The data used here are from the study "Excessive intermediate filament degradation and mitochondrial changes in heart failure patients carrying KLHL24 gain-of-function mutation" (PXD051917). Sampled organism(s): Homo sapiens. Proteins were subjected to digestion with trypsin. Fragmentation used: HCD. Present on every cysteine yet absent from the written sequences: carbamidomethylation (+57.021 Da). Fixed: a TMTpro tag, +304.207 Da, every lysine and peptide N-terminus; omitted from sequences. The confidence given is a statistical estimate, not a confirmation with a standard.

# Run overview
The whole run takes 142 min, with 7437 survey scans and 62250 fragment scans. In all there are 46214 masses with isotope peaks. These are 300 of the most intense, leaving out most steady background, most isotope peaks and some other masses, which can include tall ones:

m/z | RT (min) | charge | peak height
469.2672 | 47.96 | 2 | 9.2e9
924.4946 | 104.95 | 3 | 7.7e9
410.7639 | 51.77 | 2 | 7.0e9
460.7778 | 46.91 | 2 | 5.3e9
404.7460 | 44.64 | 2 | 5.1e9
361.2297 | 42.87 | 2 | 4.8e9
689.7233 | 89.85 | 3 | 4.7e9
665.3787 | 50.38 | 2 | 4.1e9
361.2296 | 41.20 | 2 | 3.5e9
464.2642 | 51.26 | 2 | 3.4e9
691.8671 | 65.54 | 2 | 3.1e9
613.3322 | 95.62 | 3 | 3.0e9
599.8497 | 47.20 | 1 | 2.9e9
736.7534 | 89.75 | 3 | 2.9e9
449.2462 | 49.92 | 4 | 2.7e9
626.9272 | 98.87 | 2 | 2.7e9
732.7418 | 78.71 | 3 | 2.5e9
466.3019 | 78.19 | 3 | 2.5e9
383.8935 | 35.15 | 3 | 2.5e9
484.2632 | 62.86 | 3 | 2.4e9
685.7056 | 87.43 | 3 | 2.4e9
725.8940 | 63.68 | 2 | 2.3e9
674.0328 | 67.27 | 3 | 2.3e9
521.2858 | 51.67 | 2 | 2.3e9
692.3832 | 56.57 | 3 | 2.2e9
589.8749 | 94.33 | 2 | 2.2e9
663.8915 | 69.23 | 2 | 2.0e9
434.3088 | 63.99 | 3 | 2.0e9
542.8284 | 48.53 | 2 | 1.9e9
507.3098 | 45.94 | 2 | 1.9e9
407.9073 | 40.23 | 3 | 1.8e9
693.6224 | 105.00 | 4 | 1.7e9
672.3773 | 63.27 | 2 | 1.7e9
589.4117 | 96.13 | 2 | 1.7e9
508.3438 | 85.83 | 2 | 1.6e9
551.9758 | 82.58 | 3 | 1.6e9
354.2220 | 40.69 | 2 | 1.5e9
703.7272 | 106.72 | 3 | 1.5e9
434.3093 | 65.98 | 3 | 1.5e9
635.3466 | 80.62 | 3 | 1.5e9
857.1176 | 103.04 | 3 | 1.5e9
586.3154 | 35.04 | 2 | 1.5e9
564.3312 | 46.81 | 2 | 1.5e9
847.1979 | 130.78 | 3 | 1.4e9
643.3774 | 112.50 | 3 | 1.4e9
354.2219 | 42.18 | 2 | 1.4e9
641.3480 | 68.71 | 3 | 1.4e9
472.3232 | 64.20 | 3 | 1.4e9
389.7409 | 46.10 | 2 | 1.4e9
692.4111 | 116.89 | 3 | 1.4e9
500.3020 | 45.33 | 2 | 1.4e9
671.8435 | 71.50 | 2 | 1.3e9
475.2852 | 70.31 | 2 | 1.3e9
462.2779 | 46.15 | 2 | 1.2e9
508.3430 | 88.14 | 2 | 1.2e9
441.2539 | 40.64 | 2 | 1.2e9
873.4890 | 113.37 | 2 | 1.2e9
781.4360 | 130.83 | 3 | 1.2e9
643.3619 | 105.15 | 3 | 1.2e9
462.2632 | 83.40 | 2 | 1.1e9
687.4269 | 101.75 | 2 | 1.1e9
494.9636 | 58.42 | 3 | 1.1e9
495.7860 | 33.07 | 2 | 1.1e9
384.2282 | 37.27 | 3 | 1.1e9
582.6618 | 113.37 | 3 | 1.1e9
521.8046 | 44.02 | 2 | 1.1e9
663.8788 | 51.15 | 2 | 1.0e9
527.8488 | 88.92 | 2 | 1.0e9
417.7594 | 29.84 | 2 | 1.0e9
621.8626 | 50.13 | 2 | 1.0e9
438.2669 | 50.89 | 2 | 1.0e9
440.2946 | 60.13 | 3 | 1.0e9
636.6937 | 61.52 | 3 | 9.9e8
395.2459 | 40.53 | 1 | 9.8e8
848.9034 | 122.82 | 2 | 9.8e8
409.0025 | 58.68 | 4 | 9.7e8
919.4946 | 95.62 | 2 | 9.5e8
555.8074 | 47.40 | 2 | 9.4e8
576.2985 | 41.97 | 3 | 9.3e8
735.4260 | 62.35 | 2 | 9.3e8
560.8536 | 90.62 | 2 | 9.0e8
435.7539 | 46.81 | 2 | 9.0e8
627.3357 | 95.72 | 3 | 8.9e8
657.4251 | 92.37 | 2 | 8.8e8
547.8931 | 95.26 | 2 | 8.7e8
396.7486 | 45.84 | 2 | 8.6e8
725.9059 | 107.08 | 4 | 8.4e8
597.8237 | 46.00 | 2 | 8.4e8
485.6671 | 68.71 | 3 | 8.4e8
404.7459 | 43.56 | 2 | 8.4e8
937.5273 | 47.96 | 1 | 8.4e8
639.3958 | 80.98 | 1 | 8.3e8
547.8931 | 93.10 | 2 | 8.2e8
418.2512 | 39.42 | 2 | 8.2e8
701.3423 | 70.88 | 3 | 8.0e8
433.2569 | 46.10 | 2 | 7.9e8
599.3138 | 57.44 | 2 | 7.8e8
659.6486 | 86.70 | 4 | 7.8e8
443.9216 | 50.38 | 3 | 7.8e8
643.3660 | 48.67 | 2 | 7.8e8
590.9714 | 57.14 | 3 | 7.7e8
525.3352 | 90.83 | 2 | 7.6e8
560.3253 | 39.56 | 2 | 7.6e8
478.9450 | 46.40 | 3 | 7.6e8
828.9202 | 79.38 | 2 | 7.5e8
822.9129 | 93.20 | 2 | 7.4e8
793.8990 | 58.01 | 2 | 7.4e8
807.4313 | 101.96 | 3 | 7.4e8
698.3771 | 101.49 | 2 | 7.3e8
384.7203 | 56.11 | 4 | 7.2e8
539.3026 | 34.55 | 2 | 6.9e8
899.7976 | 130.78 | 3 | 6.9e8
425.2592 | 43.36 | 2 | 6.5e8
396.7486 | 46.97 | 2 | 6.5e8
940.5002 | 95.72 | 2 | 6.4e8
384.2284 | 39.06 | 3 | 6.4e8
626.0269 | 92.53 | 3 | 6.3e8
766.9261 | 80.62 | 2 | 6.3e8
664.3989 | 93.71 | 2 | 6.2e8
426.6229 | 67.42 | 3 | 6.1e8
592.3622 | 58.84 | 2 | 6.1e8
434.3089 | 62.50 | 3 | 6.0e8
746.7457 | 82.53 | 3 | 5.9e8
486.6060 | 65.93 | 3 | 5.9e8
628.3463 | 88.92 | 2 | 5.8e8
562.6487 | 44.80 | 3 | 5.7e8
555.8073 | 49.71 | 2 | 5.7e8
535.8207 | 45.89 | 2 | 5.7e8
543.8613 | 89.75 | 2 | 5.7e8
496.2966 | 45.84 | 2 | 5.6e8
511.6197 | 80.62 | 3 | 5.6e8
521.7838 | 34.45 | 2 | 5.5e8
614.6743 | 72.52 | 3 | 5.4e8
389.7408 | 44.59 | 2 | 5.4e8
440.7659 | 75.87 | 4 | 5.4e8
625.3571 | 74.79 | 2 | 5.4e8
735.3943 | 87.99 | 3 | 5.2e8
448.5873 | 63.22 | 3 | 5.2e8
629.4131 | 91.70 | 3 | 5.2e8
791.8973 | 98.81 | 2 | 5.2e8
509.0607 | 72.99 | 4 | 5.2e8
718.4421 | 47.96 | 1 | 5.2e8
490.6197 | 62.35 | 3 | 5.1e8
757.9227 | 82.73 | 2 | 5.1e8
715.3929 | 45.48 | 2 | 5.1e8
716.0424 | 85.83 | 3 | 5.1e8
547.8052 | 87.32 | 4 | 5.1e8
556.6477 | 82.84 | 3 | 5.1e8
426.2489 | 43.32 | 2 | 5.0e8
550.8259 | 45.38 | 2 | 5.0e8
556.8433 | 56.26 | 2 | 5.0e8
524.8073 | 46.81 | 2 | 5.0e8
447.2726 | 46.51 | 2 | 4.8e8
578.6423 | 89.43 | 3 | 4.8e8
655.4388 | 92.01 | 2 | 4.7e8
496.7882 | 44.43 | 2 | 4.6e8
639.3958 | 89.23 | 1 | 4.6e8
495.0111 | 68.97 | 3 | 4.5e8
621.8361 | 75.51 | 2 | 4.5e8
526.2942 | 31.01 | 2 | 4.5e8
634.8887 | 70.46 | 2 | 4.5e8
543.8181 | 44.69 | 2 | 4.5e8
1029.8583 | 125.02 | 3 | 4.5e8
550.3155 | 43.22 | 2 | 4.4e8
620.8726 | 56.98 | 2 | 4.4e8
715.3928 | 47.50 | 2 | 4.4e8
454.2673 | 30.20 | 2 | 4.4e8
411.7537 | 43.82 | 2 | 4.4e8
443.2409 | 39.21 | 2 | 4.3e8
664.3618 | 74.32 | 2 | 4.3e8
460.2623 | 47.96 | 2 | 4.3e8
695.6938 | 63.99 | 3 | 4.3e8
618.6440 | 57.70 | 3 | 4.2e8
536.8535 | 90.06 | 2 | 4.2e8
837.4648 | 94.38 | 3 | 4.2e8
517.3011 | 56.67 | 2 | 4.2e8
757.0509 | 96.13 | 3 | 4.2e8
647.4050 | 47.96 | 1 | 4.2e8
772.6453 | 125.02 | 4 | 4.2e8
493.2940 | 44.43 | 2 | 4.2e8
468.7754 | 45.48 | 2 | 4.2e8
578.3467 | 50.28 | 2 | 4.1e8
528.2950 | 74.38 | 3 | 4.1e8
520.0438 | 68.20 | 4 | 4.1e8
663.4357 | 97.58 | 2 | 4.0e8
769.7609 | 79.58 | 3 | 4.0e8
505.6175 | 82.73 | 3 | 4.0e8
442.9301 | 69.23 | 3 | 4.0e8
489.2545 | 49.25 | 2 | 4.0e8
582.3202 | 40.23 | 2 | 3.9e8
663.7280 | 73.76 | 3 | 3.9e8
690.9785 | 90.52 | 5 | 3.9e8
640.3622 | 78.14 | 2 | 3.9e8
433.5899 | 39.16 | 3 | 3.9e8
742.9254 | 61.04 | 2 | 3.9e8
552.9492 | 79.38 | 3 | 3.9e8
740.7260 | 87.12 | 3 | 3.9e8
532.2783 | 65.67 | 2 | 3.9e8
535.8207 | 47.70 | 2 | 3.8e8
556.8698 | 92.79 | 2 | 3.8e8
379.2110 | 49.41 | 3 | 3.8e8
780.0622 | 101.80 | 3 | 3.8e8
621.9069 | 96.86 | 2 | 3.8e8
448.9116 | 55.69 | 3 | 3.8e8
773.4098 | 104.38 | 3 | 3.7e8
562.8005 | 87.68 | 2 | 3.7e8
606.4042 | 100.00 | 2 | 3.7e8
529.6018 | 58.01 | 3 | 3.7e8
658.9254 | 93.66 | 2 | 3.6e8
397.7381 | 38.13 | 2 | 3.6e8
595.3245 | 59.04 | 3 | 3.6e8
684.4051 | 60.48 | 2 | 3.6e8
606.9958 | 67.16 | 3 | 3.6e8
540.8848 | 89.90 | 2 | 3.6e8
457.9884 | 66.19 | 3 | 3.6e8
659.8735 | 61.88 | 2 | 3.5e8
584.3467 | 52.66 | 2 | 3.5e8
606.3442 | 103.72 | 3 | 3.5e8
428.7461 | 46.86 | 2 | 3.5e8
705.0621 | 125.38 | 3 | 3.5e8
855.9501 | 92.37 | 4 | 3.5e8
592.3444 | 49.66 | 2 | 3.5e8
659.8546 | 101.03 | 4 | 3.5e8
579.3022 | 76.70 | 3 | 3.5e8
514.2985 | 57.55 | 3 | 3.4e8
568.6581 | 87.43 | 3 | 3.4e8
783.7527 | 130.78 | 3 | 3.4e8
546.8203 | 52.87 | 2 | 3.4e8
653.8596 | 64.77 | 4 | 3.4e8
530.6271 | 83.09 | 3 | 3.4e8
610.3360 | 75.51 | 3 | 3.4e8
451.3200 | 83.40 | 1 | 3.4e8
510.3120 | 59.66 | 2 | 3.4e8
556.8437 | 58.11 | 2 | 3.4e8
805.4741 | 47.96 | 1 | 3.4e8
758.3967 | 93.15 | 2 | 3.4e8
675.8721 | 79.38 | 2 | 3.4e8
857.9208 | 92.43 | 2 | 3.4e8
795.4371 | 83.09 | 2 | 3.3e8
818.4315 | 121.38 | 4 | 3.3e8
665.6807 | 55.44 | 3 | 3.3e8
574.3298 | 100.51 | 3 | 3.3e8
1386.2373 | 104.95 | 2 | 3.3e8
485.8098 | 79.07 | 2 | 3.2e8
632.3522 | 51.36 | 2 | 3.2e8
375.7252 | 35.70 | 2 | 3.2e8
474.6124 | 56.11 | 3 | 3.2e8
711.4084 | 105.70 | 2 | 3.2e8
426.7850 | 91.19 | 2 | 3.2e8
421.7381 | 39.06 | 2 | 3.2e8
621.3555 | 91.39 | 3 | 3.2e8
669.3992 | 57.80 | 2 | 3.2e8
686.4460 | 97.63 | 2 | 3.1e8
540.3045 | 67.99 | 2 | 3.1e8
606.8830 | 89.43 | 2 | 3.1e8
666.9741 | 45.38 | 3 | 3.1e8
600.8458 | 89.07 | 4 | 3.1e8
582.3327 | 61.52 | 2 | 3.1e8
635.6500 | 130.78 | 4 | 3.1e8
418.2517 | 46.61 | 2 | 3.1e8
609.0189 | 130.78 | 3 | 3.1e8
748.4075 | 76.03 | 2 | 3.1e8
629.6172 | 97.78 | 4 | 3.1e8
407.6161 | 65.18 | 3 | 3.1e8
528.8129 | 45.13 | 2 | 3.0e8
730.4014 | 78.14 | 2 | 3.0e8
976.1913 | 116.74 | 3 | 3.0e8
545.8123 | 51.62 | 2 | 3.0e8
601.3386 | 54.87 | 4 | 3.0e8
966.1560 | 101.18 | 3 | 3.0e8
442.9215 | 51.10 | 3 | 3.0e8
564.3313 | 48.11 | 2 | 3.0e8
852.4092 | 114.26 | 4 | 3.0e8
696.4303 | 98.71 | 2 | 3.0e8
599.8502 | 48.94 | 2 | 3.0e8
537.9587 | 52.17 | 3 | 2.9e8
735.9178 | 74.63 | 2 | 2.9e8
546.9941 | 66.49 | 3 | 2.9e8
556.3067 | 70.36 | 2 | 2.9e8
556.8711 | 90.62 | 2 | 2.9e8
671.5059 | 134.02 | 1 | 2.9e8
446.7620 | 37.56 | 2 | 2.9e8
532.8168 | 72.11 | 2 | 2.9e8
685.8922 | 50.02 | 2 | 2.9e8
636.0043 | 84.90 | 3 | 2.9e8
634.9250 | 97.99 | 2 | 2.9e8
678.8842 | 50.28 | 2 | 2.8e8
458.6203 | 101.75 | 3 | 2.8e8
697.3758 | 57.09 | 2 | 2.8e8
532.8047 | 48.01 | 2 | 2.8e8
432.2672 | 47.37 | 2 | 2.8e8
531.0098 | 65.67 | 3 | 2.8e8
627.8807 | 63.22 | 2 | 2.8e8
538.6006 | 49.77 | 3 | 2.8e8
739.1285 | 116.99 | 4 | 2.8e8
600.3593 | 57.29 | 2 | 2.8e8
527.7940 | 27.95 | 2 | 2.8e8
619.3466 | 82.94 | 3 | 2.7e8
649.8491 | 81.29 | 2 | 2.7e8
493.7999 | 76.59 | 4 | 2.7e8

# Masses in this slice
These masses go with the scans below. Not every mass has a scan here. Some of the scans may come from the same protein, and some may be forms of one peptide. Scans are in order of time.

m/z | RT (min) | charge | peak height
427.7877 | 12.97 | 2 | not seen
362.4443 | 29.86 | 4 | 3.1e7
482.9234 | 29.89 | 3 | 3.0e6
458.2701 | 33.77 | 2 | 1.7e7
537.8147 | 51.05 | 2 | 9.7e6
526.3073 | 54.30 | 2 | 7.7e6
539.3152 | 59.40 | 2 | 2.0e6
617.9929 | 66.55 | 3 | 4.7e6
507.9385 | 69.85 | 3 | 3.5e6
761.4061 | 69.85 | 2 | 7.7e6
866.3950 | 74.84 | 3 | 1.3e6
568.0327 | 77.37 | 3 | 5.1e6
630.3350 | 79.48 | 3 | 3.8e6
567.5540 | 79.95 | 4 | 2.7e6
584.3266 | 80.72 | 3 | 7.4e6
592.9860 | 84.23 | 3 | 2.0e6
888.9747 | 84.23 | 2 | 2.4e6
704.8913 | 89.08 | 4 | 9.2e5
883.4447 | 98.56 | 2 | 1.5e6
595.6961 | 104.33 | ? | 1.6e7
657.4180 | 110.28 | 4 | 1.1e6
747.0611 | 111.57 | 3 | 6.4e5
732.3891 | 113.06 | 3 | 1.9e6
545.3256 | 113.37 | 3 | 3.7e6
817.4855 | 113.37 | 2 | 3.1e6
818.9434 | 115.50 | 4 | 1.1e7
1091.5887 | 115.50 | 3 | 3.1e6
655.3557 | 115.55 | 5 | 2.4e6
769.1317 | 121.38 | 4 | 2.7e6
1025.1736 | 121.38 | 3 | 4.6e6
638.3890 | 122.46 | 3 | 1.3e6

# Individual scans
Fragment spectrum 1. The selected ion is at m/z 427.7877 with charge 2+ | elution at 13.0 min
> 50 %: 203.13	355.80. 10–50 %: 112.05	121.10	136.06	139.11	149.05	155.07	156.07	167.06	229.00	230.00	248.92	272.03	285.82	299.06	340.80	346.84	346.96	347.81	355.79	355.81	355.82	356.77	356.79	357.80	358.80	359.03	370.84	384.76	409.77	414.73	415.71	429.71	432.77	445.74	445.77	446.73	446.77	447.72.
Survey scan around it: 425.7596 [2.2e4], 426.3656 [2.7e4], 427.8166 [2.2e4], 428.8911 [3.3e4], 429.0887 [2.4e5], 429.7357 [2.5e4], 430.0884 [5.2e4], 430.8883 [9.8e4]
Proposed peptides: not identified

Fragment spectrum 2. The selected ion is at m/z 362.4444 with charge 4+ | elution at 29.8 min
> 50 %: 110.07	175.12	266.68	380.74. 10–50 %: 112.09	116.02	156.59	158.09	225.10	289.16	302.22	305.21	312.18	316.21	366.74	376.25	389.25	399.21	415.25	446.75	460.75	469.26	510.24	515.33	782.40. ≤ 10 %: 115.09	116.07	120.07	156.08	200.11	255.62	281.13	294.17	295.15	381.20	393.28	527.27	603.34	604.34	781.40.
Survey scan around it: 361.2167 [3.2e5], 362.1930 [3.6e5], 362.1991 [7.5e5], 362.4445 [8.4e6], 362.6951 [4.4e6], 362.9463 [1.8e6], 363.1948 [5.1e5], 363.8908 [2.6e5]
Proposed peptides:
1) ARVECQSHR [very strong, 99%]
Annotated peaks: 175.12 (y1), 312.18 (y2), 156.59 (y2++), 399.21 (y3), 200.11 (y3++), 527.27 (y4), 376.25 (b1), 266.68 (b2++), 316.21 (b3++), 380.74 (b4++), 460.75 (b5++), 158.09 (y1-NH3), 294.17 (y2-H2O), 295.15 (y2-NH3), 381.20 (y3-H2O), 510.24 (y4-NH3), 255.62 (y4-NH3++), 515.33 (b2-NH3), 225.10 (int SH), 110.07 (imm(H)), 112.09 (imm(R-NH3)), 305.21 (tag ion)

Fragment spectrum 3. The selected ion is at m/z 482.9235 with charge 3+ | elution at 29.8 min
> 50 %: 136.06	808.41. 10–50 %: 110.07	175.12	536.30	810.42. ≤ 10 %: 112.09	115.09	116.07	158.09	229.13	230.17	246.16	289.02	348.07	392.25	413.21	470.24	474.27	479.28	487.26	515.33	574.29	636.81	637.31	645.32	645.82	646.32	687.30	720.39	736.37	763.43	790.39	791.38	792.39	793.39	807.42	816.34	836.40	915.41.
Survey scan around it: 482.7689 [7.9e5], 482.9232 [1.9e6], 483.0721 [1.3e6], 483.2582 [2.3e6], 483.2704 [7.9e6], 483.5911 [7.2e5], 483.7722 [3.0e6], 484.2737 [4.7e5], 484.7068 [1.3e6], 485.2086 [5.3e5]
Proposed peptides:
1) ARVECQSHR [very strong, 99%]
Annotated peaks: 175.12 (y1), 687.30 (y5), 816.34 (y6), 915.41 (y7), 158.09 (y1-NH3), 515.33 (b2-NH3), 110.07 (imm(H)), 112.09 (imm(R-NH3))

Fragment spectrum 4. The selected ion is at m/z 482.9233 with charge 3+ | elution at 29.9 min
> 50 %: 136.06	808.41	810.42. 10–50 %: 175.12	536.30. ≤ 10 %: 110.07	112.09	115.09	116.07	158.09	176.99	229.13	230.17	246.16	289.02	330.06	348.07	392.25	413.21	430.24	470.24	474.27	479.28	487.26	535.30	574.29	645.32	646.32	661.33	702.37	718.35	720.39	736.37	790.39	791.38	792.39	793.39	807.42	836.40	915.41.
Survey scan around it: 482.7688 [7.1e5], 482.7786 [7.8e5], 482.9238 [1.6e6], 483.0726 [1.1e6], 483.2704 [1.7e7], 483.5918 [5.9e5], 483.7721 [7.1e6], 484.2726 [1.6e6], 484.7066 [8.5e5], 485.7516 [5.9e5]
Proposed peptides:
1) ARVECQSHR [strong, 90%]
Annotated peaks: 175.12 (y1), 915.41 (y7), 158.09 (y1-NH3), 110.07 (imm(H)), 112.09 (imm(R-NH3))

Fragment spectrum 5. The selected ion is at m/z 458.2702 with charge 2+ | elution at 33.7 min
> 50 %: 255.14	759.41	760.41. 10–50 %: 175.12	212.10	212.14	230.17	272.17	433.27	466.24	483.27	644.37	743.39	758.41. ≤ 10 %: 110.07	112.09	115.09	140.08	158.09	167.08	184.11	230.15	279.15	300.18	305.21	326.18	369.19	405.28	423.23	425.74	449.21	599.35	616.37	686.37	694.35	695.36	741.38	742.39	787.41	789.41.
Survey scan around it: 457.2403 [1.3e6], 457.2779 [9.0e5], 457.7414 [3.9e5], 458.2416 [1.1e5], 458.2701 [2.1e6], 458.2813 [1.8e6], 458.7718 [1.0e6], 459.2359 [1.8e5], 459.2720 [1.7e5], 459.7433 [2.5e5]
Proposed peptides:
1) GAPGGPR [moderate, 75%]
Annotated peaks: 175.12 (y1), 272.17 (y2), 483.27 (y5), 433.27 (b2), 644.37 (b5), 158.09 (y1-NH3), 255.14 (y2-NH3), 369.19 (y4-NH3), 466.24 (y5-NH3), 405.28 (a2), 616.37 (a5), 212.10 (int PGG), 112.09 (imm(R-NH3)), 305.21 (tag ion)

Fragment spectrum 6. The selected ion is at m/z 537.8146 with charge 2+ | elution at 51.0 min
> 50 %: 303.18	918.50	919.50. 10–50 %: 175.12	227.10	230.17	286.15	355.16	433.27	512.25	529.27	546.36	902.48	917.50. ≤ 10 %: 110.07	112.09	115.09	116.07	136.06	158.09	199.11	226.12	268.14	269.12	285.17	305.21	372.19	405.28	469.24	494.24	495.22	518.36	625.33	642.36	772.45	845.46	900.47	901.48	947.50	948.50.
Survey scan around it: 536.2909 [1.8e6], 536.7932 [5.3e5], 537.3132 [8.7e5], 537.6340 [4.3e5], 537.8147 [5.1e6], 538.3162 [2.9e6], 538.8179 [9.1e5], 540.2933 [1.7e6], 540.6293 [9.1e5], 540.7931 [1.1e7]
Proposed peptides:
1) GALPEQR [very weak, 25%]
2) GLAPEQR [very weak, 5%]
Two adjacent residues could be the other way round.
Annotated peaks under the best match: 175.12 (y1), 303.18 (y2), 529.27 (y4), 642.36 (y5), 433.27 (b2), 546.36 (b3), 772.45 (b5), 158.09 (y1-NH3), 285.17 (y2-H2O), 286.15 (y2-NH3), 512.25 (y4-NH3), 625.33 (y5-NH3), 405.28 (a2), 518.36 (a3), 199.11 (int PE-CO), 227.10 (int PE), 355.16 (int PEQ), 112.09 (imm(R-NH3)), 305.21 (tag ion)

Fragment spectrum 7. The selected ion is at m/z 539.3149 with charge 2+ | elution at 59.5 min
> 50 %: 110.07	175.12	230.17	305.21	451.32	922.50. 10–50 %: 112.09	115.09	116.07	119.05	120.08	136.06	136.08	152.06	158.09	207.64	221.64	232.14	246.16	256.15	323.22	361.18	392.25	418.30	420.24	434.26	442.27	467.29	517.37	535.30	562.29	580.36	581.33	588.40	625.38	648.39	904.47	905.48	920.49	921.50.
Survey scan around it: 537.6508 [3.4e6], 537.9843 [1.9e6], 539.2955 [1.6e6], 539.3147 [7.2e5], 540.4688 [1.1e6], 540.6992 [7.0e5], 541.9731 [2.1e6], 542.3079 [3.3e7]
Proposed peptides:
1) IVAEEGR [very strong, 98%]
Annotated peaks: 175.12 (y1), 232.14 (y2), 361.18 (y3), 418.30 (b1), 517.37 (b2), 588.40 (b3), 158.09 (y1-NH3), 112.09 (imm(R-NH3)), 305.21 (tag ion)

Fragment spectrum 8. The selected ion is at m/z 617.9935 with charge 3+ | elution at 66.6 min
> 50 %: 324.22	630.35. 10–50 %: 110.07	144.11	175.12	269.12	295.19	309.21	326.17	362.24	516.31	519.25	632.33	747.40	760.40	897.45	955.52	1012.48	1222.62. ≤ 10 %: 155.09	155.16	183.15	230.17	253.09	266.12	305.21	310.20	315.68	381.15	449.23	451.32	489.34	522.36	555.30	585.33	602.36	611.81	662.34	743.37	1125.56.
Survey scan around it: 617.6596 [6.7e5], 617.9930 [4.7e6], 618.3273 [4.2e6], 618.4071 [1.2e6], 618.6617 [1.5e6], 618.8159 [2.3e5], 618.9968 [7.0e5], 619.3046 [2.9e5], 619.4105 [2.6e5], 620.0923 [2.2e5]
Proposed peptides:
1) GPGNPLDHQITNER [very strong, 99%]
Annotated peaks: 175.12 (y1), 519.25 (y4), 632.33 (y5), 760.40 (y6), 897.45 (y7), 449.23 (y7++), 1012.48 (y8), 1125.56 (y9), 1222.62 (y10), 611.81 (y10++), 362.24 (b1), 516.31 (b3), 630.35 (b4), 955.52 (b7), 743.37 (y6-NH3), 602.36 (a4), 253.09 (int DH), 266.12 (int HQ), 269.12 (int PGN), 326.17 (int PLD), 381.15 (int DHQ), 110.07 (imm(H)), 305.21 (tag ion)

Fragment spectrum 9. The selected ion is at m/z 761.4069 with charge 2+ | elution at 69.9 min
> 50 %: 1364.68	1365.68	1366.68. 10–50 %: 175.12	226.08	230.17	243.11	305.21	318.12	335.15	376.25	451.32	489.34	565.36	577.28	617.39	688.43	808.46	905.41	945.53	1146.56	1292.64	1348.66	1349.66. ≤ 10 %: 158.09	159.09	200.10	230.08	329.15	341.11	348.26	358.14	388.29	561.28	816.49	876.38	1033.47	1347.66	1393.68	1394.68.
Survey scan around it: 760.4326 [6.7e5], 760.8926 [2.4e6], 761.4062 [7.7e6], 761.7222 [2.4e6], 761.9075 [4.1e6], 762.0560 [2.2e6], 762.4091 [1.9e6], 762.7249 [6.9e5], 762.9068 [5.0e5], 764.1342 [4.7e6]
Proposed peptides:
1) ALQAQEIECR [very strong, 99%]
Annotated peaks: 175.12 (y1), 335.15 (y2), 577.28 (y4), 905.41 (y7), 1033.47 (y8), 1146.56 (y9), 376.25 (b1), 489.34 (b2), 617.39 (b3), 688.43 (b4), 816.49 (b5), 945.53 (b6), 158.09 (y1-NH3), 318.12 (y2-NH3), 348.26 (a1), 329.15 (int AQE), 305.21 (tag ion)

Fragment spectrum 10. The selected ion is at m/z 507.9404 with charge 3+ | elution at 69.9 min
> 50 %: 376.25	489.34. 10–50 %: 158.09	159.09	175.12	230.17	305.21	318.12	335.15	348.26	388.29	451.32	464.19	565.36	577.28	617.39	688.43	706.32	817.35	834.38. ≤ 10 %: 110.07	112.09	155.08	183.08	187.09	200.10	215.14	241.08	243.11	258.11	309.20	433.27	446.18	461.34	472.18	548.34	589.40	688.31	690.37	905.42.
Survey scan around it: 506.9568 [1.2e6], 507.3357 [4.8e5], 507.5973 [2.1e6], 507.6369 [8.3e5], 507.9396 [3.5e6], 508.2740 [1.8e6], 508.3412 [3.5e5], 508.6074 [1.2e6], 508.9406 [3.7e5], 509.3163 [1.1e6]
Same neutral mass as scan 9, at another charge and at about the same time. Recurring here: scan 9's b1, b2, b3, b4, y1, y2, y4 and y7.
Proposed peptides:
1) ALQAQEIECR [very strong, 99%]
Annotated peaks: 175.12 (y1), 335.15 (y2), 464.19 (y3), 577.28 (y4), 706.32 (y5), 834.38 (y6), 905.42 (y7), 376.25 (b1), 489.34 (b2), 617.39 (b3), 688.43 (b4), 158.09 (y1-NH3), 318.12 (y2-NH3), 446.18 (y3-H2O), 688.31 (y5-H2O), 817.35 (y6-NH3), 348.26 (a1), 461.34 (a2), 589.40 (a3), 200.10 (int QA), 258.11 (int QE), 112.09 (imm(R-NH3)), 305.21 (tag ion)

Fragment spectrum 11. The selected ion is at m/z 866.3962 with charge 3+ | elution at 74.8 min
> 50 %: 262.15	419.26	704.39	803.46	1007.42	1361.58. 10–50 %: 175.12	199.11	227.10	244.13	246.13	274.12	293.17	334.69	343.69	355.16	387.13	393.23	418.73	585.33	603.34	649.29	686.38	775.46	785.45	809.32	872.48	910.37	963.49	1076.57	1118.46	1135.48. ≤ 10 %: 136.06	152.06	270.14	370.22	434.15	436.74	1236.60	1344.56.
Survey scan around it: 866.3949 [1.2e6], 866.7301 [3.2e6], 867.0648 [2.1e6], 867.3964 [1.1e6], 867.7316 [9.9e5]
Proposed peptides:
1) NPSTVCLCPEQPTCSNADSR [very strong, 99%]
Annotated peaks: 175.12 (y1), 262.15 (y2), 649.29 (y6), 809.32 (y7), 910.37 (y8), 1007.42 (y9), 1135.48 (y10), 1361.58 (y12), 419.26 (b1), 603.34 (b3), 704.39 (b4), 803.46 (b5), 963.49 (b6), 1076.57 (b7), 1236.60 (b8), 1118.46 (y10-NH3), 1344.56 (y12-NH3), 585.33 (b3-H2O), 686.38 (b4-H2O), 785.45 (b5-H2O), 775.46 (a5), 199.11 (int PT), 227.10 (int PE), 246.13 (int CL-CO), 274.12 (int CL), 355.16 (int PEQ), 387.13 (int CPE), 434.15 (int CLC)

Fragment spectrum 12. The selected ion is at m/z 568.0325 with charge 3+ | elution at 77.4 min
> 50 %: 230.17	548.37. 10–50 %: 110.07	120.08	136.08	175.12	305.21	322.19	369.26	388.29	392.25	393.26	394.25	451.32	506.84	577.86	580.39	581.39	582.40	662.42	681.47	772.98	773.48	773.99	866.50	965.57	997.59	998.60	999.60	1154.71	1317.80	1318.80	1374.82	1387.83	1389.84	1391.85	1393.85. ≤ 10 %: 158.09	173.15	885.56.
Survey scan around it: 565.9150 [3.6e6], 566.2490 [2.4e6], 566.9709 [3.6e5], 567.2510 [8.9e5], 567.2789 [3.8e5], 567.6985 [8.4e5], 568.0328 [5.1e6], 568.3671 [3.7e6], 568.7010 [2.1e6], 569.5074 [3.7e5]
Proposed peptides:
1) KVGFNPK [very strong, 99%]
Annotated peaks: 451.32 (y1), 548.37 (y2), 662.42 (y3), 866.50 (y5), 965.57 (y6), 369.26 (b1++), 1154.71 (b5), 577.86 (b5++), 120.08 (imm(F)), 305.21 (tag ion)

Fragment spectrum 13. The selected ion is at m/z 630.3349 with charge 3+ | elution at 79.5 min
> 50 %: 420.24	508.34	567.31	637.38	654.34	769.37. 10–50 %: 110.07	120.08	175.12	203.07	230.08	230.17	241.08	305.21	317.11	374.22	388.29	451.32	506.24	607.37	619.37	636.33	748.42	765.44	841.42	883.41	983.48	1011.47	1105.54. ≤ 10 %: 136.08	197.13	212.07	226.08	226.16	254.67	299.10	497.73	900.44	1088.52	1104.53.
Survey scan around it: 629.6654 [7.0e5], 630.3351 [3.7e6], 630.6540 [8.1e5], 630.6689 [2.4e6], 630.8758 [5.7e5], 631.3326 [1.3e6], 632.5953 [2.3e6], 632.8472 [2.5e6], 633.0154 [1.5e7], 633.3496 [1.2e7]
Proposed peptides:
1) N[Deamidated]FSDNQLQEGK [very strong, 99%]
Annotated peaks: 451.32 (y1), 226.16 (y1++), 508.34 (y2), 254.67 (y2++), 637.38 (y3), 765.44 (y4), 420.24 (b1), 567.31 (b2), 654.34 (b3), 769.37 (b4), 883.41 (b5), 1011.47 (b6), 619.37 (y3-H2O), 748.42 (y4-NH3), 374.22 (y4-H2O++), 636.33 (b3-H2O), 983.48 (a6), 203.07 (int SD), 230.08 (int DN), 299.10 (int SDN-H2O), 317.11 (int SDN), 120.08 (imm(F)), 305.21 (tag ion)

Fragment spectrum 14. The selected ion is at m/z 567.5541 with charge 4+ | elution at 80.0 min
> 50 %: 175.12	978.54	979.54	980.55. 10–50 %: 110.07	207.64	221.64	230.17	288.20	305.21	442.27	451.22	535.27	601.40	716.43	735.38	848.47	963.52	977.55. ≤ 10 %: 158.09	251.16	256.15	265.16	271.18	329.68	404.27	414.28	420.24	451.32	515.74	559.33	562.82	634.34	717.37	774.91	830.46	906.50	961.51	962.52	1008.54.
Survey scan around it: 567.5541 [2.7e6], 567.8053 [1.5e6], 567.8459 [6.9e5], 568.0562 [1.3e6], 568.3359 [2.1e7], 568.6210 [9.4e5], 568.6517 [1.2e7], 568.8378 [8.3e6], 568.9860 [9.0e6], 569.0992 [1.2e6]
Proposed peptides:
1) HSEQDELMADISKR [very strong, 99%]
Annotated peaks: 175.12 (y1), 404.27 (y4++), 562.82 (y7++), 442.27 (b1), 221.64 (b1++), 265.16 (b2++), 329.68 (b3++), 451.22 (b5++), 515.74 (b6++), 158.09 (y1-NH3), 256.15 (b2-H2O++), 414.28 (a1), 110.07 (imm(H)), 305.21 (tag ion)

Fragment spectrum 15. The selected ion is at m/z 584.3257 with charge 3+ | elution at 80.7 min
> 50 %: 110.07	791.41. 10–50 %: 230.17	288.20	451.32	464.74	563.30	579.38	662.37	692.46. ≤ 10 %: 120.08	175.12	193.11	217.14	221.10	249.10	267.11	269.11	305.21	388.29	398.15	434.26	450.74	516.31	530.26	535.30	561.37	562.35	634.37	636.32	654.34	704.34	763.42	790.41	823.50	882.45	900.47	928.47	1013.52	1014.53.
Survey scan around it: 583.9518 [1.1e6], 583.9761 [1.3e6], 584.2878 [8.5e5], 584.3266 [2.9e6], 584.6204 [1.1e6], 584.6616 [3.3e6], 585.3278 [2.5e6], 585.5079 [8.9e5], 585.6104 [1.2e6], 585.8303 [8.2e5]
Proposed peptides:
1) EEVEHMIQK [very strong, 99%]
Annotated peaks: 451.32 (y1), 579.38 (y2), 692.46 (y3), 823.50 (y4), 434.26 (b1), 563.30 (b2), 662.37 (b3), 791.41 (b4), 928.47 (b5), 464.74 (b5++), 530.26 (b6++), 561.37 (y2-H2O), 562.35 (y2-NH3), 535.30 (a2), 634.37 (a3), 763.42 (a4), 900.47 (a5), 249.10 (int EH-H2O), 267.11 (int EH), 269.11 (int HM), 398.15 (int EHM), 110.07 (imm(H)), 305.21 (tag ion)

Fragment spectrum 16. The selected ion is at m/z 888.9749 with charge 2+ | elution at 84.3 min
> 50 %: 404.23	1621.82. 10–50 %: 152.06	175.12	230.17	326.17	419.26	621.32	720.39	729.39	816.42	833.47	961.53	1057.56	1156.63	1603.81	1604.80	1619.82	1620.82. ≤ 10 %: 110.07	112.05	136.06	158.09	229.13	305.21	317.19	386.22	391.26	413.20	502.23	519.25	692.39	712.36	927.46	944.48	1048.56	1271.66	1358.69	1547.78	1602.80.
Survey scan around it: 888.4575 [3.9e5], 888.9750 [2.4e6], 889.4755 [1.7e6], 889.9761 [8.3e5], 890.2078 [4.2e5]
Proposed peptides:
1) NSDVLQSPLDSAAR [very strong, 99%]
Annotated peaks: 175.12 (y1), 317.19 (y3), 404.23 (y4), 519.25 (y5), 729.39 (y7), 816.42 (y8), 944.48 (y9), 1057.56 (y10), 1156.63 (y11), 1271.66 (y12), 1358.69 (y13), 419.26 (b1), 621.32 (b3), 720.39 (b4), 833.47 (b5), 961.53 (b6), 1048.56 (b7), 158.09 (y1-NH3), 229.13 (y2-NH3), 386.22 (y4-H2O), 502.23 (y5-NH3), 712.36 (y7-NH3), 927.46 (y9-NH3), 391.26 (a1), 692.39 (a4), 326.17 (int PLD), 413.20 (int SPLD), 305.21 (tag ion)

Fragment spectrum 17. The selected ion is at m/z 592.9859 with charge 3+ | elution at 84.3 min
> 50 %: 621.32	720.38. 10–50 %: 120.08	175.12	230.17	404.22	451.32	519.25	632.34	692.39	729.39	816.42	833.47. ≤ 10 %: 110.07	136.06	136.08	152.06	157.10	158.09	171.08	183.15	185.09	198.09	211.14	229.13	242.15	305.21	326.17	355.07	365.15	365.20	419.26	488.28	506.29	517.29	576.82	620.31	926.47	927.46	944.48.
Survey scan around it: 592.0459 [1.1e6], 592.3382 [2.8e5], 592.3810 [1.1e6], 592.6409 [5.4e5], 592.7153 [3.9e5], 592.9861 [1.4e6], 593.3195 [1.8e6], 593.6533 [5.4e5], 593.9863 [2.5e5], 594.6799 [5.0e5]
The same neutral mass as scan 16, at another charge and at about the same time. Recurring here: that scan's b4, b5, y1, y4, y5, y7, y8 and y9.
Proposed peptides:
1) NSDVLQSPLDSAAR [very strong, 99%]
Annotated peaks: 175.12 (y1), 404.22 (y4), 519.25 (y5), 632.34 (y6), 729.39 (y7), 365.20 (y7++), 816.42 (y8), 944.48 (y9), 419.26 (b1), 506.29 (b2), 621.32 (b3), 720.38 (b4), 833.47 (b5), 158.09 (y1-NH3), 229.13 (y2-NH3), 926.47 (y9-H2O), 927.46 (y9-NH3), 488.28 (b2-H2O), 692.39 (a4), 157.10 (int SP-CO), 183.15 (int PL-CO), 185.09 (int SP), 211.14 (int PL), 242.15 (int LQ), 326.17 (int PLD), 305.21 (tag ion)

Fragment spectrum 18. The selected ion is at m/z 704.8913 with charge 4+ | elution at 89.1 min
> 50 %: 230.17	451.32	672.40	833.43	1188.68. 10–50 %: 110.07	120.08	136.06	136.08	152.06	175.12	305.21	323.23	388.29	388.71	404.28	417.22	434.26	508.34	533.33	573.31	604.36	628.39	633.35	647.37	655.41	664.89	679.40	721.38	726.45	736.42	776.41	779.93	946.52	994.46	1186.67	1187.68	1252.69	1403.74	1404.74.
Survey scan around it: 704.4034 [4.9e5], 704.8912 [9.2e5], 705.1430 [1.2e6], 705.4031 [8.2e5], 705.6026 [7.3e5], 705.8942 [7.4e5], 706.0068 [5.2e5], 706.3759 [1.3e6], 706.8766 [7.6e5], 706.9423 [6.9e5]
Proposed peptides:
1) EVNEGIQALSNSEEEKK [very strong, 99%]
Annotated peaks: 451.32 (y1), 679.40 (y6++), 736.42 (y7++), 779.93 (y8++), 434.26 (b1), 533.33 (b2), 647.37 (b3), 776.41 (b4), 833.43 (b5), 946.52 (b6), 305.21 (tag ion)

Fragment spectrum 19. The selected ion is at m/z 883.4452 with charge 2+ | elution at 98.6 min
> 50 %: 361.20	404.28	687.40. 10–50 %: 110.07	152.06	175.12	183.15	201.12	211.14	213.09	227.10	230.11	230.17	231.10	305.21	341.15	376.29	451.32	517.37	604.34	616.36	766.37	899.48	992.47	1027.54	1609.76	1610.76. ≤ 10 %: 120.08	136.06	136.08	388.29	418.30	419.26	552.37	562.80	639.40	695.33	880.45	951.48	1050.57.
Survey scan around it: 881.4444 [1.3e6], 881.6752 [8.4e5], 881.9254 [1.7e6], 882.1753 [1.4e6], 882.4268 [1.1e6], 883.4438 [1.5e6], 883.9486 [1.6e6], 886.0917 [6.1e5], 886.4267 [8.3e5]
Proposed peptides:
1) NANFEALPEDWR [very strong, 99%]
Annotated peaks: 175.12 (y1), 361.20 (y2), 419.26 (b1), 604.34 (b3), 880.45 (b5), 951.48 (b6), 120.08 (imm(F)), 305.21 (tag ion)

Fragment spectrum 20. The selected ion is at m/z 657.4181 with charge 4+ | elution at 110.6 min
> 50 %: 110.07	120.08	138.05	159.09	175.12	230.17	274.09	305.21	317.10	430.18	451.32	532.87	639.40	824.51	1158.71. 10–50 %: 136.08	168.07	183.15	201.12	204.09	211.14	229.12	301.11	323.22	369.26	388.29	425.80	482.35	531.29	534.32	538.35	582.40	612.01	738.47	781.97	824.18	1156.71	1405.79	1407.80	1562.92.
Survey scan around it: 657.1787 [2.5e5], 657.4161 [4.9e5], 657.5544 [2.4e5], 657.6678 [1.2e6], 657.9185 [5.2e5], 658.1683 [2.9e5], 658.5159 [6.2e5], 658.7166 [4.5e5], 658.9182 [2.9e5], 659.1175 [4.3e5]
Proposed peptides:
1) KILTPIIFKEENLR [strong, 90%]
Annotated peaks: 175.12 (y1), 531.29 (y4), 1562.92 (y10), 781.97 (y10++), 369.26 (b1++), 425.80 (b2++), 482.35 (b3++), 532.87 (b4++), 120.08 (imm(F)), 305.21 (tag ion)

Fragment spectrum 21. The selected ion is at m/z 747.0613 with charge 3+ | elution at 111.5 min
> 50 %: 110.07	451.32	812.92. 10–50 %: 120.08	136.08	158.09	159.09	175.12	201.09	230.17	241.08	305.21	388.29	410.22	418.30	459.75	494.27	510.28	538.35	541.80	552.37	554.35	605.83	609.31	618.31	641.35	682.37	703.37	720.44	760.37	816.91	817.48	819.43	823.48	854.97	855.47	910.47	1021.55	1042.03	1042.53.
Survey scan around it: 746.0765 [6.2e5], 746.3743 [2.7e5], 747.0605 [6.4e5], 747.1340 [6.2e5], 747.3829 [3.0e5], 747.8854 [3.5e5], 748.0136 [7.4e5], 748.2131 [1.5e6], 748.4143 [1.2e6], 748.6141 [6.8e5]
Proposed peptides:
1) DVEREGLDWDLIYVGR [strong, 90%]
Annotated peaks: 175.12 (y1), 494.27 (y4), 720.44 (y6), 1021.55 (y8), 910.47 (y15++), 760.37 (b10++), 816.91 (b11++), 158.09 (y1-NH3), 136.08 (imm(Y)), 159.09 (imm(W)), 305.21 (tag ion)

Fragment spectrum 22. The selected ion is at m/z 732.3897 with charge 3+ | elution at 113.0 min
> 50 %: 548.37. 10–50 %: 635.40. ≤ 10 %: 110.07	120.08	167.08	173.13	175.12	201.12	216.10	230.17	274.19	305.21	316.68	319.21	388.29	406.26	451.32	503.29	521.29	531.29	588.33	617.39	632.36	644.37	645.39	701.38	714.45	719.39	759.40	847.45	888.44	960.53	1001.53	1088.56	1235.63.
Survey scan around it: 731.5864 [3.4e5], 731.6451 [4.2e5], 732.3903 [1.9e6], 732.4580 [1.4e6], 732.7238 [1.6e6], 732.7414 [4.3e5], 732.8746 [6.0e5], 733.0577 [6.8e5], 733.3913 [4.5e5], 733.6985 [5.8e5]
Proposed peptides:
1) TPESQLFSIEDIQEVR [very strong, 99%]
Annotated peaks: 175.12 (y1), 274.19 (y2), 531.29 (y4), 644.37 (y5), 759.40 (y6), 888.44 (y7), 1001.53 (y8), 1088.56 (y9), 1235.63 (y10), 406.26 (b1), 632.36 (b3), 719.39 (b4), 847.45 (b5), 960.53 (b6), 701.38 (b4-H2O), 120.08 (imm(F)), 305.21 (tag ion)

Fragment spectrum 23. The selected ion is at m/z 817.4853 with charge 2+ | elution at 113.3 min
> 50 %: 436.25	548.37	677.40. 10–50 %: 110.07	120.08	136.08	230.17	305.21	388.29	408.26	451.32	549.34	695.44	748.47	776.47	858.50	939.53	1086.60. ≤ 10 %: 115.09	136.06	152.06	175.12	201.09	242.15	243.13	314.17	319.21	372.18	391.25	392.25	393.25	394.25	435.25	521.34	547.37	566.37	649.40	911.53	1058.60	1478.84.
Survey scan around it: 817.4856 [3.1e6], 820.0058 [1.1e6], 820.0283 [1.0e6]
Proposed peptides:
1) MIQVYFPK [very strong, 99%]
Annotated peaks: 451.32 (y1), 548.37 (y2), 695.44 (y3), 858.50 (y4), 436.25 (b1), 549.34 (b2), 677.40 (b3), 776.47 (b4), 939.53 (b5), 1086.60 (b6), 408.26 (a1), 521.34 (a2), 649.40 (a3), 748.47 (a4), 911.53 (a5), 1058.60 (a6), 242.15 (int IQ), 120.08 (imm(F)), 136.08 (imm(Y)), 305.21 (tag ion)

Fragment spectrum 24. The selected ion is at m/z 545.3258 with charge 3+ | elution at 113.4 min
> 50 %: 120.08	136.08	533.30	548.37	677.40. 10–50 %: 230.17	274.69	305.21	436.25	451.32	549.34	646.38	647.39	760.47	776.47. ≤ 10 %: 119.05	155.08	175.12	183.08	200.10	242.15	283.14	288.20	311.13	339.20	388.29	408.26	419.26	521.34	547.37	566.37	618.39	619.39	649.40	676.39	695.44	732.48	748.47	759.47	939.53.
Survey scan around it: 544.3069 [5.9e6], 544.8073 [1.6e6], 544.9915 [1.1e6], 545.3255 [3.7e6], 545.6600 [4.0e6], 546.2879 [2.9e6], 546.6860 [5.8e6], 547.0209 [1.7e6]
The same neutral mass as scan 23, at another charge and at about the same time. Recurring here: that scan's b1, b2, b3, b4, b5, y1, y2 and y3.
Proposed peptides:
1) MIQVYFPK [very strong, 99%]
Annotated peaks: 451.32 (y1), 548.37 (y2), 274.69 (y2++), 695.44 (y3), 436.25 (b1), 549.34 (b2), 677.40 (b3), 776.47 (b4), 939.53 (b5), 408.26 (a1), 521.34 (a2), 649.40 (a3), 748.47 (a4), 242.15 (int IQ), 120.08 (imm(F)), 136.08 (imm(Y)), 305.21 (tag ion)

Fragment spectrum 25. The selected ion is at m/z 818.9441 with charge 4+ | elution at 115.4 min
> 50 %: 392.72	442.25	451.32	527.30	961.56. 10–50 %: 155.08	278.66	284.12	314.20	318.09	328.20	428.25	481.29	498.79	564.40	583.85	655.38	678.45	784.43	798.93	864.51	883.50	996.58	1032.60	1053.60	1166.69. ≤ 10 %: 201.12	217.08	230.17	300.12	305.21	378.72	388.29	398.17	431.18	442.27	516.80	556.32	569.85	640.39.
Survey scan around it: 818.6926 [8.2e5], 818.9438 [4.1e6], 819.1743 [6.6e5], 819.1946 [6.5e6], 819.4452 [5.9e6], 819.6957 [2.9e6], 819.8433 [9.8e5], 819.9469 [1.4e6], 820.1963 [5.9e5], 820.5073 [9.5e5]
Proposed peptides:
1) HNVEVLGILSDDVETDTVAPGENLK [very strong, 99%]
Annotated peaks: 451.32 (y1), 564.40 (y2), 678.45 (y3), 864.51 (y5), 961.56 (y6), 481.29 (y6++), 1032.60 (y7), 516.80 (y7++), 442.27 (b1), 556.32 (b2), 278.66 (b2++), 655.38 (b3), 328.20 (b3++), 784.43 (b4), 392.72 (b4++), 883.50 (b5), 442.25 (b5++), 996.58 (b6), 498.79 (b6++), 1053.60 (b7), 527.30 (b7++), 1166.69 (b8), 583.85 (b8++), 640.39 (b9++), 798.93 (b12++), 155.08 (int PG), 201.12 (int LS), 217.08 (int TD), 284.12 (int PGE), 318.09 (int SDD), 398.17 (int PGEN), 431.18 (int LSDD), 305.21 (tag ion)

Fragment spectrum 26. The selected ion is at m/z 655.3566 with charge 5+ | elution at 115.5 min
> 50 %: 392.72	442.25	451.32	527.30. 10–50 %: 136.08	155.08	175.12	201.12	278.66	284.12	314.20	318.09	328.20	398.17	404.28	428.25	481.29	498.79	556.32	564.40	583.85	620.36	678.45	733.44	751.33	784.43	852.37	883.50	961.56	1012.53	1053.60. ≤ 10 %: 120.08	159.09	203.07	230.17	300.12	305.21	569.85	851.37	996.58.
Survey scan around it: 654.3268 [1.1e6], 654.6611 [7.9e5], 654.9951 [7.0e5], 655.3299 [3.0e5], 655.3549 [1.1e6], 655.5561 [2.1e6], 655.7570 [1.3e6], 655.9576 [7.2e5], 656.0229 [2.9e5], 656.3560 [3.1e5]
The same neutral mass as scan 25, in a different charge state and at about the same time. Shared peaks include that scan's b7, b7++, b8++, y1, y2, y3, y6 and y6++.
Proposed peptides:
1) HNVEVLGILSDDVETDTVAPGENLK [strong, 90%]
Annotated peaks: 451.32 (y1), 564.40 (y2), 678.45 (y3), 961.56 (y6), 481.29 (y6++), 556.32 (b2), 278.66 (b2++), 328.20 (b3++), 784.43 (b4), 392.72 (b4++), 883.50 (b5), 442.25 (b5++), 996.58 (b6), 498.79 (b6++), 1053.60 (b7), 527.30 (b7++), 583.85 (b8++), 155.08 (int PG), 201.12 (int LS), 203.07 (int SD), 284.12 (int PGE), 318.09 (int SDD), 398.17 (int PGEN), 305.21 (tag ion)

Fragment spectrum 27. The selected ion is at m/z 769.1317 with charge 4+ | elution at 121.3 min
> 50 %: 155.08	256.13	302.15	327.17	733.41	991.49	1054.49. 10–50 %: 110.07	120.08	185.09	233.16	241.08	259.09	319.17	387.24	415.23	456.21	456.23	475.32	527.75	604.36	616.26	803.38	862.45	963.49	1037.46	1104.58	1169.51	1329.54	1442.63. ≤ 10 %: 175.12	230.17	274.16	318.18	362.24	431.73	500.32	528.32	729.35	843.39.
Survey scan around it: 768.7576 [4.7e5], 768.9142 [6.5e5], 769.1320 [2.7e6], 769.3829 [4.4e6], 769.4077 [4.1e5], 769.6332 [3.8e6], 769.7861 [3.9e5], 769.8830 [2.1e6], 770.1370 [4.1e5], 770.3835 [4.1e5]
Proposed peptides:
1) GIEEEEILPGFILCDPNNLCHSGR [very strong, 99%]
Annotated peaks: 175.12 (y1), 319.17 (y3), 456.23 (y4), 616.26 (y5), 729.35 (y6), 843.39 (y7), 1054.49 (y9), 527.75 (y9++), 1169.51 (y10), 1329.54 (y11), 1442.63 (y12), 362.24 (b1), 475.32 (b2), 604.36 (b3), 733.41 (b4), 862.45 (b5), 991.49 (b6), 1104.58 (b7), 1037.46 (y9-NH3), 963.49 (a6), 155.08 (int PG), 241.08 (int EE-H2O), 259.09 (int EE), 302.15 (int PGF), 318.18 (int GFI), 415.23 (int LPGF), 528.32 (int PGFIL), 110.07 (imm(H)), 120.08 (imm(F))

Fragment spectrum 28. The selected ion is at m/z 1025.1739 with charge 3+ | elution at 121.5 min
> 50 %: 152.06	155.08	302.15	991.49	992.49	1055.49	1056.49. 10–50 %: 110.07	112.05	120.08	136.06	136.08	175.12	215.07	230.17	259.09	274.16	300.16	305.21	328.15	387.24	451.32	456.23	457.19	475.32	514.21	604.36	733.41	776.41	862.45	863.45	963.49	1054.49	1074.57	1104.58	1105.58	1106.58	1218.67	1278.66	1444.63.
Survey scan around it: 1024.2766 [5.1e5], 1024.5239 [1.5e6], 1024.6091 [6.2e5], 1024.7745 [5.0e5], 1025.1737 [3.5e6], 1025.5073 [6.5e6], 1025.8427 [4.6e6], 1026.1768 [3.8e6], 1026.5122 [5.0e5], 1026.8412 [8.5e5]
Same neutral mass as scan 27, in a different charge state and at about the same time. The peaks in common include scan 27's b3, b4, b5, b6, b7, y1, y4 and y9.
Proposed peptides:
1) GIEEEEILPGFILCDPNNLCHSGR [strong, 90%]
Annotated peaks: 175.12 (y1), 456.23 (y4), 1054.49 (y9), 475.32 (b2), 604.36 (b3), 733.41 (b4), 862.45 (b5), 991.49 (b6), 1104.58 (b7), 963.49 (a6), 302.15 (int PGF), 110.07 (imm(H)), 120.08 (imm(F)), 305.21 (tag ion), 863.45 (b5 isotope), 992.49 (b6 isotope), 1105.58 (b7 isotope), 1106.58 (b7 2nd isotope)

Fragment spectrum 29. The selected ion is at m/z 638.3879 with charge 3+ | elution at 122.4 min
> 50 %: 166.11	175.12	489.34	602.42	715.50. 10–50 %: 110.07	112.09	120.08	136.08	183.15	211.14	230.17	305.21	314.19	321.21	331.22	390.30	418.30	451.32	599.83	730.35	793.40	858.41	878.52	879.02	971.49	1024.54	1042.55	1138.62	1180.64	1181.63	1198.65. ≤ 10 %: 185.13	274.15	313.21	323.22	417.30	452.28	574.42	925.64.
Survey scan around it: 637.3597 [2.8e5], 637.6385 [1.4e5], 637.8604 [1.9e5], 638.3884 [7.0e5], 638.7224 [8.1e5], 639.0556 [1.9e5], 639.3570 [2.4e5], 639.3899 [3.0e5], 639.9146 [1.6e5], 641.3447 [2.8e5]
Proposed peptides:
1) IALLPLLQAETDRR [very strong, 99%]
Annotated peaks: 175.12 (y1), 331.22 (y2), 166.11 (y2++), 274.15 (y4++), 1198.65 (y10), 599.83 (y10++), 418.30 (b1), 489.34 (b2), 602.42 (b3), 715.50 (b4), 925.64 (b6), 313.21 (y2-H2O), 314.19 (y2-NH3), 730.35 (y6-NH3), 858.41 (y7-NH3), 971.49 (y8-NH3), 1180.64 (y10-H2O), 1181.63 (y10-NH3), 390.30 (a1), 574.42 (a3), 183.15 (int LP-CO), 185.13 (int AL), 211.14 (int LP), 452.28 (int PLLQ), 112.09 (imm(R-NH3)), 305.21 (tag ion)

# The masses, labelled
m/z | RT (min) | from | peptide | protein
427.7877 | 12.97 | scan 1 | unassigned | -
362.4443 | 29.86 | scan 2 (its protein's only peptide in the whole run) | ARVECQSHR | PSMA7 (rests on one peptide)
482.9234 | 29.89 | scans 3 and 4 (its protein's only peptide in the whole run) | ARVECQSHR | PSMA7 (rests on one peptide)
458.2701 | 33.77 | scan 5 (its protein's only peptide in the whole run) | GAPGGPR (uncertain) | WFDC1 (or a close relative), if the peptide is right (rests on one peptide)
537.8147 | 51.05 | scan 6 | GALPEQR (only a guess) | -
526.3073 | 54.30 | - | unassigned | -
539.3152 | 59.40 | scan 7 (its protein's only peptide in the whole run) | IVAEEGR | SCAPER (rests on one peptide)
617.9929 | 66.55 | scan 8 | GPGNPLDHQITNER | MIA2 (or a close relative)
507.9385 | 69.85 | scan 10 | ALQAQEIECR | COLGALT1
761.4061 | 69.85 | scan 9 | ALQAQEIECR | COLGALT1
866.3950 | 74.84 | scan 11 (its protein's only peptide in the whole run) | NPSTVCLCPEQPTCSNADSR | C8orf33 (rests on one peptide)
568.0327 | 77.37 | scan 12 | KVGFNPK | GSPT1
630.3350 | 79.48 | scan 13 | N[Deamidated]FSDNQLQEGK | TAGLN2
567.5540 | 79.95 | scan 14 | HSEQDELMADISKR | MIA2
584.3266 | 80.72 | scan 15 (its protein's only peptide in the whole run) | EEVEHMIQK | ZNF346 (rests on one peptide)
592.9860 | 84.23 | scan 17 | NSDVLQSPLDSAAR | COLGALT1
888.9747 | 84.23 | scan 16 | NSDVLQSPLDSAAR | COLGALT1
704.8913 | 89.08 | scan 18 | EVNEGIQALSNSEEEKK | FNBP4
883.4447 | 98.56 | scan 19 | NANFEALPEDWR | FNBP4
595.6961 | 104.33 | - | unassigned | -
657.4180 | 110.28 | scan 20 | KILTPIIFKEENLR | MRPS22
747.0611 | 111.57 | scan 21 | DVEREGLDWDLIYVGR | COLGALT1
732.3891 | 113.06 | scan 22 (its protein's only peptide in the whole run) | TPESQLFSIEDIQEVR | PLCD1 (rests on one peptide)
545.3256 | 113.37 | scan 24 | MIQVYFPK | MRPS22
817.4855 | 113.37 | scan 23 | MIQVYFPK | MRPS22
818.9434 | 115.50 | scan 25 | HNVEVLGILSDDVETDTVAPGENLK | GSPT1
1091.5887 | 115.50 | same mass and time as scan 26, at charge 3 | HNVEVLGILSDDVETDTVAPGENLK | GSPT1
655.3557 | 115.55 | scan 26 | HNVEVLGILSDDVETDTVAPGENLK | GSPT1
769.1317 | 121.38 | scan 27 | GIEEEEILPGFILCDPNNLCHSGR | GSPT1
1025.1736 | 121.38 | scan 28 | GIEEEEILPGFILCDPNNLCHSGR | GSPT1
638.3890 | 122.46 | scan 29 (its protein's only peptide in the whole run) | IALLPLLQAETDRR | NDUFA13 (rests on one peptide)

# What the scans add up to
- Scans 8 and 14: 2 peptides of Melanoma inhibitory activity protein 2 (MIA2, Q96PC5). These scans cover residues 767-780 and 1169-1182 of its 1412 residues. 1 of the peptides could also come from a close relative.
- Scans 9, 10, 16, 17 and 21: 3 peptides of Procollagen galactosyltransferase 1 (COLGALT1, Q8NBJ5). These scans cover residues 361-370, 454-469 and 606-619 of its 622 residues.
- Scans 12, 25, 26, 27 and 28: 3 peptides of Eukaryotic peptide chain release factor GTP-binding subunit ERF3A (GSPT1, P15170). These scans cover residues 247-253, 339-363 and 368-391 of its 499 residues.
- Scans 18 and 19: 2 peptides of Formin-binding protein 4 (FNBP4, Q8N3X1). These scans cover residues 303-319 and 994-1005 of its 1017 residues.
- Scans 20, 23 and 24: 2 peptides of Small ribosomal subunit protein mS22 (MRPS22, P82650). These scans cover residues 192-199 and 203-216 of its 360 residues.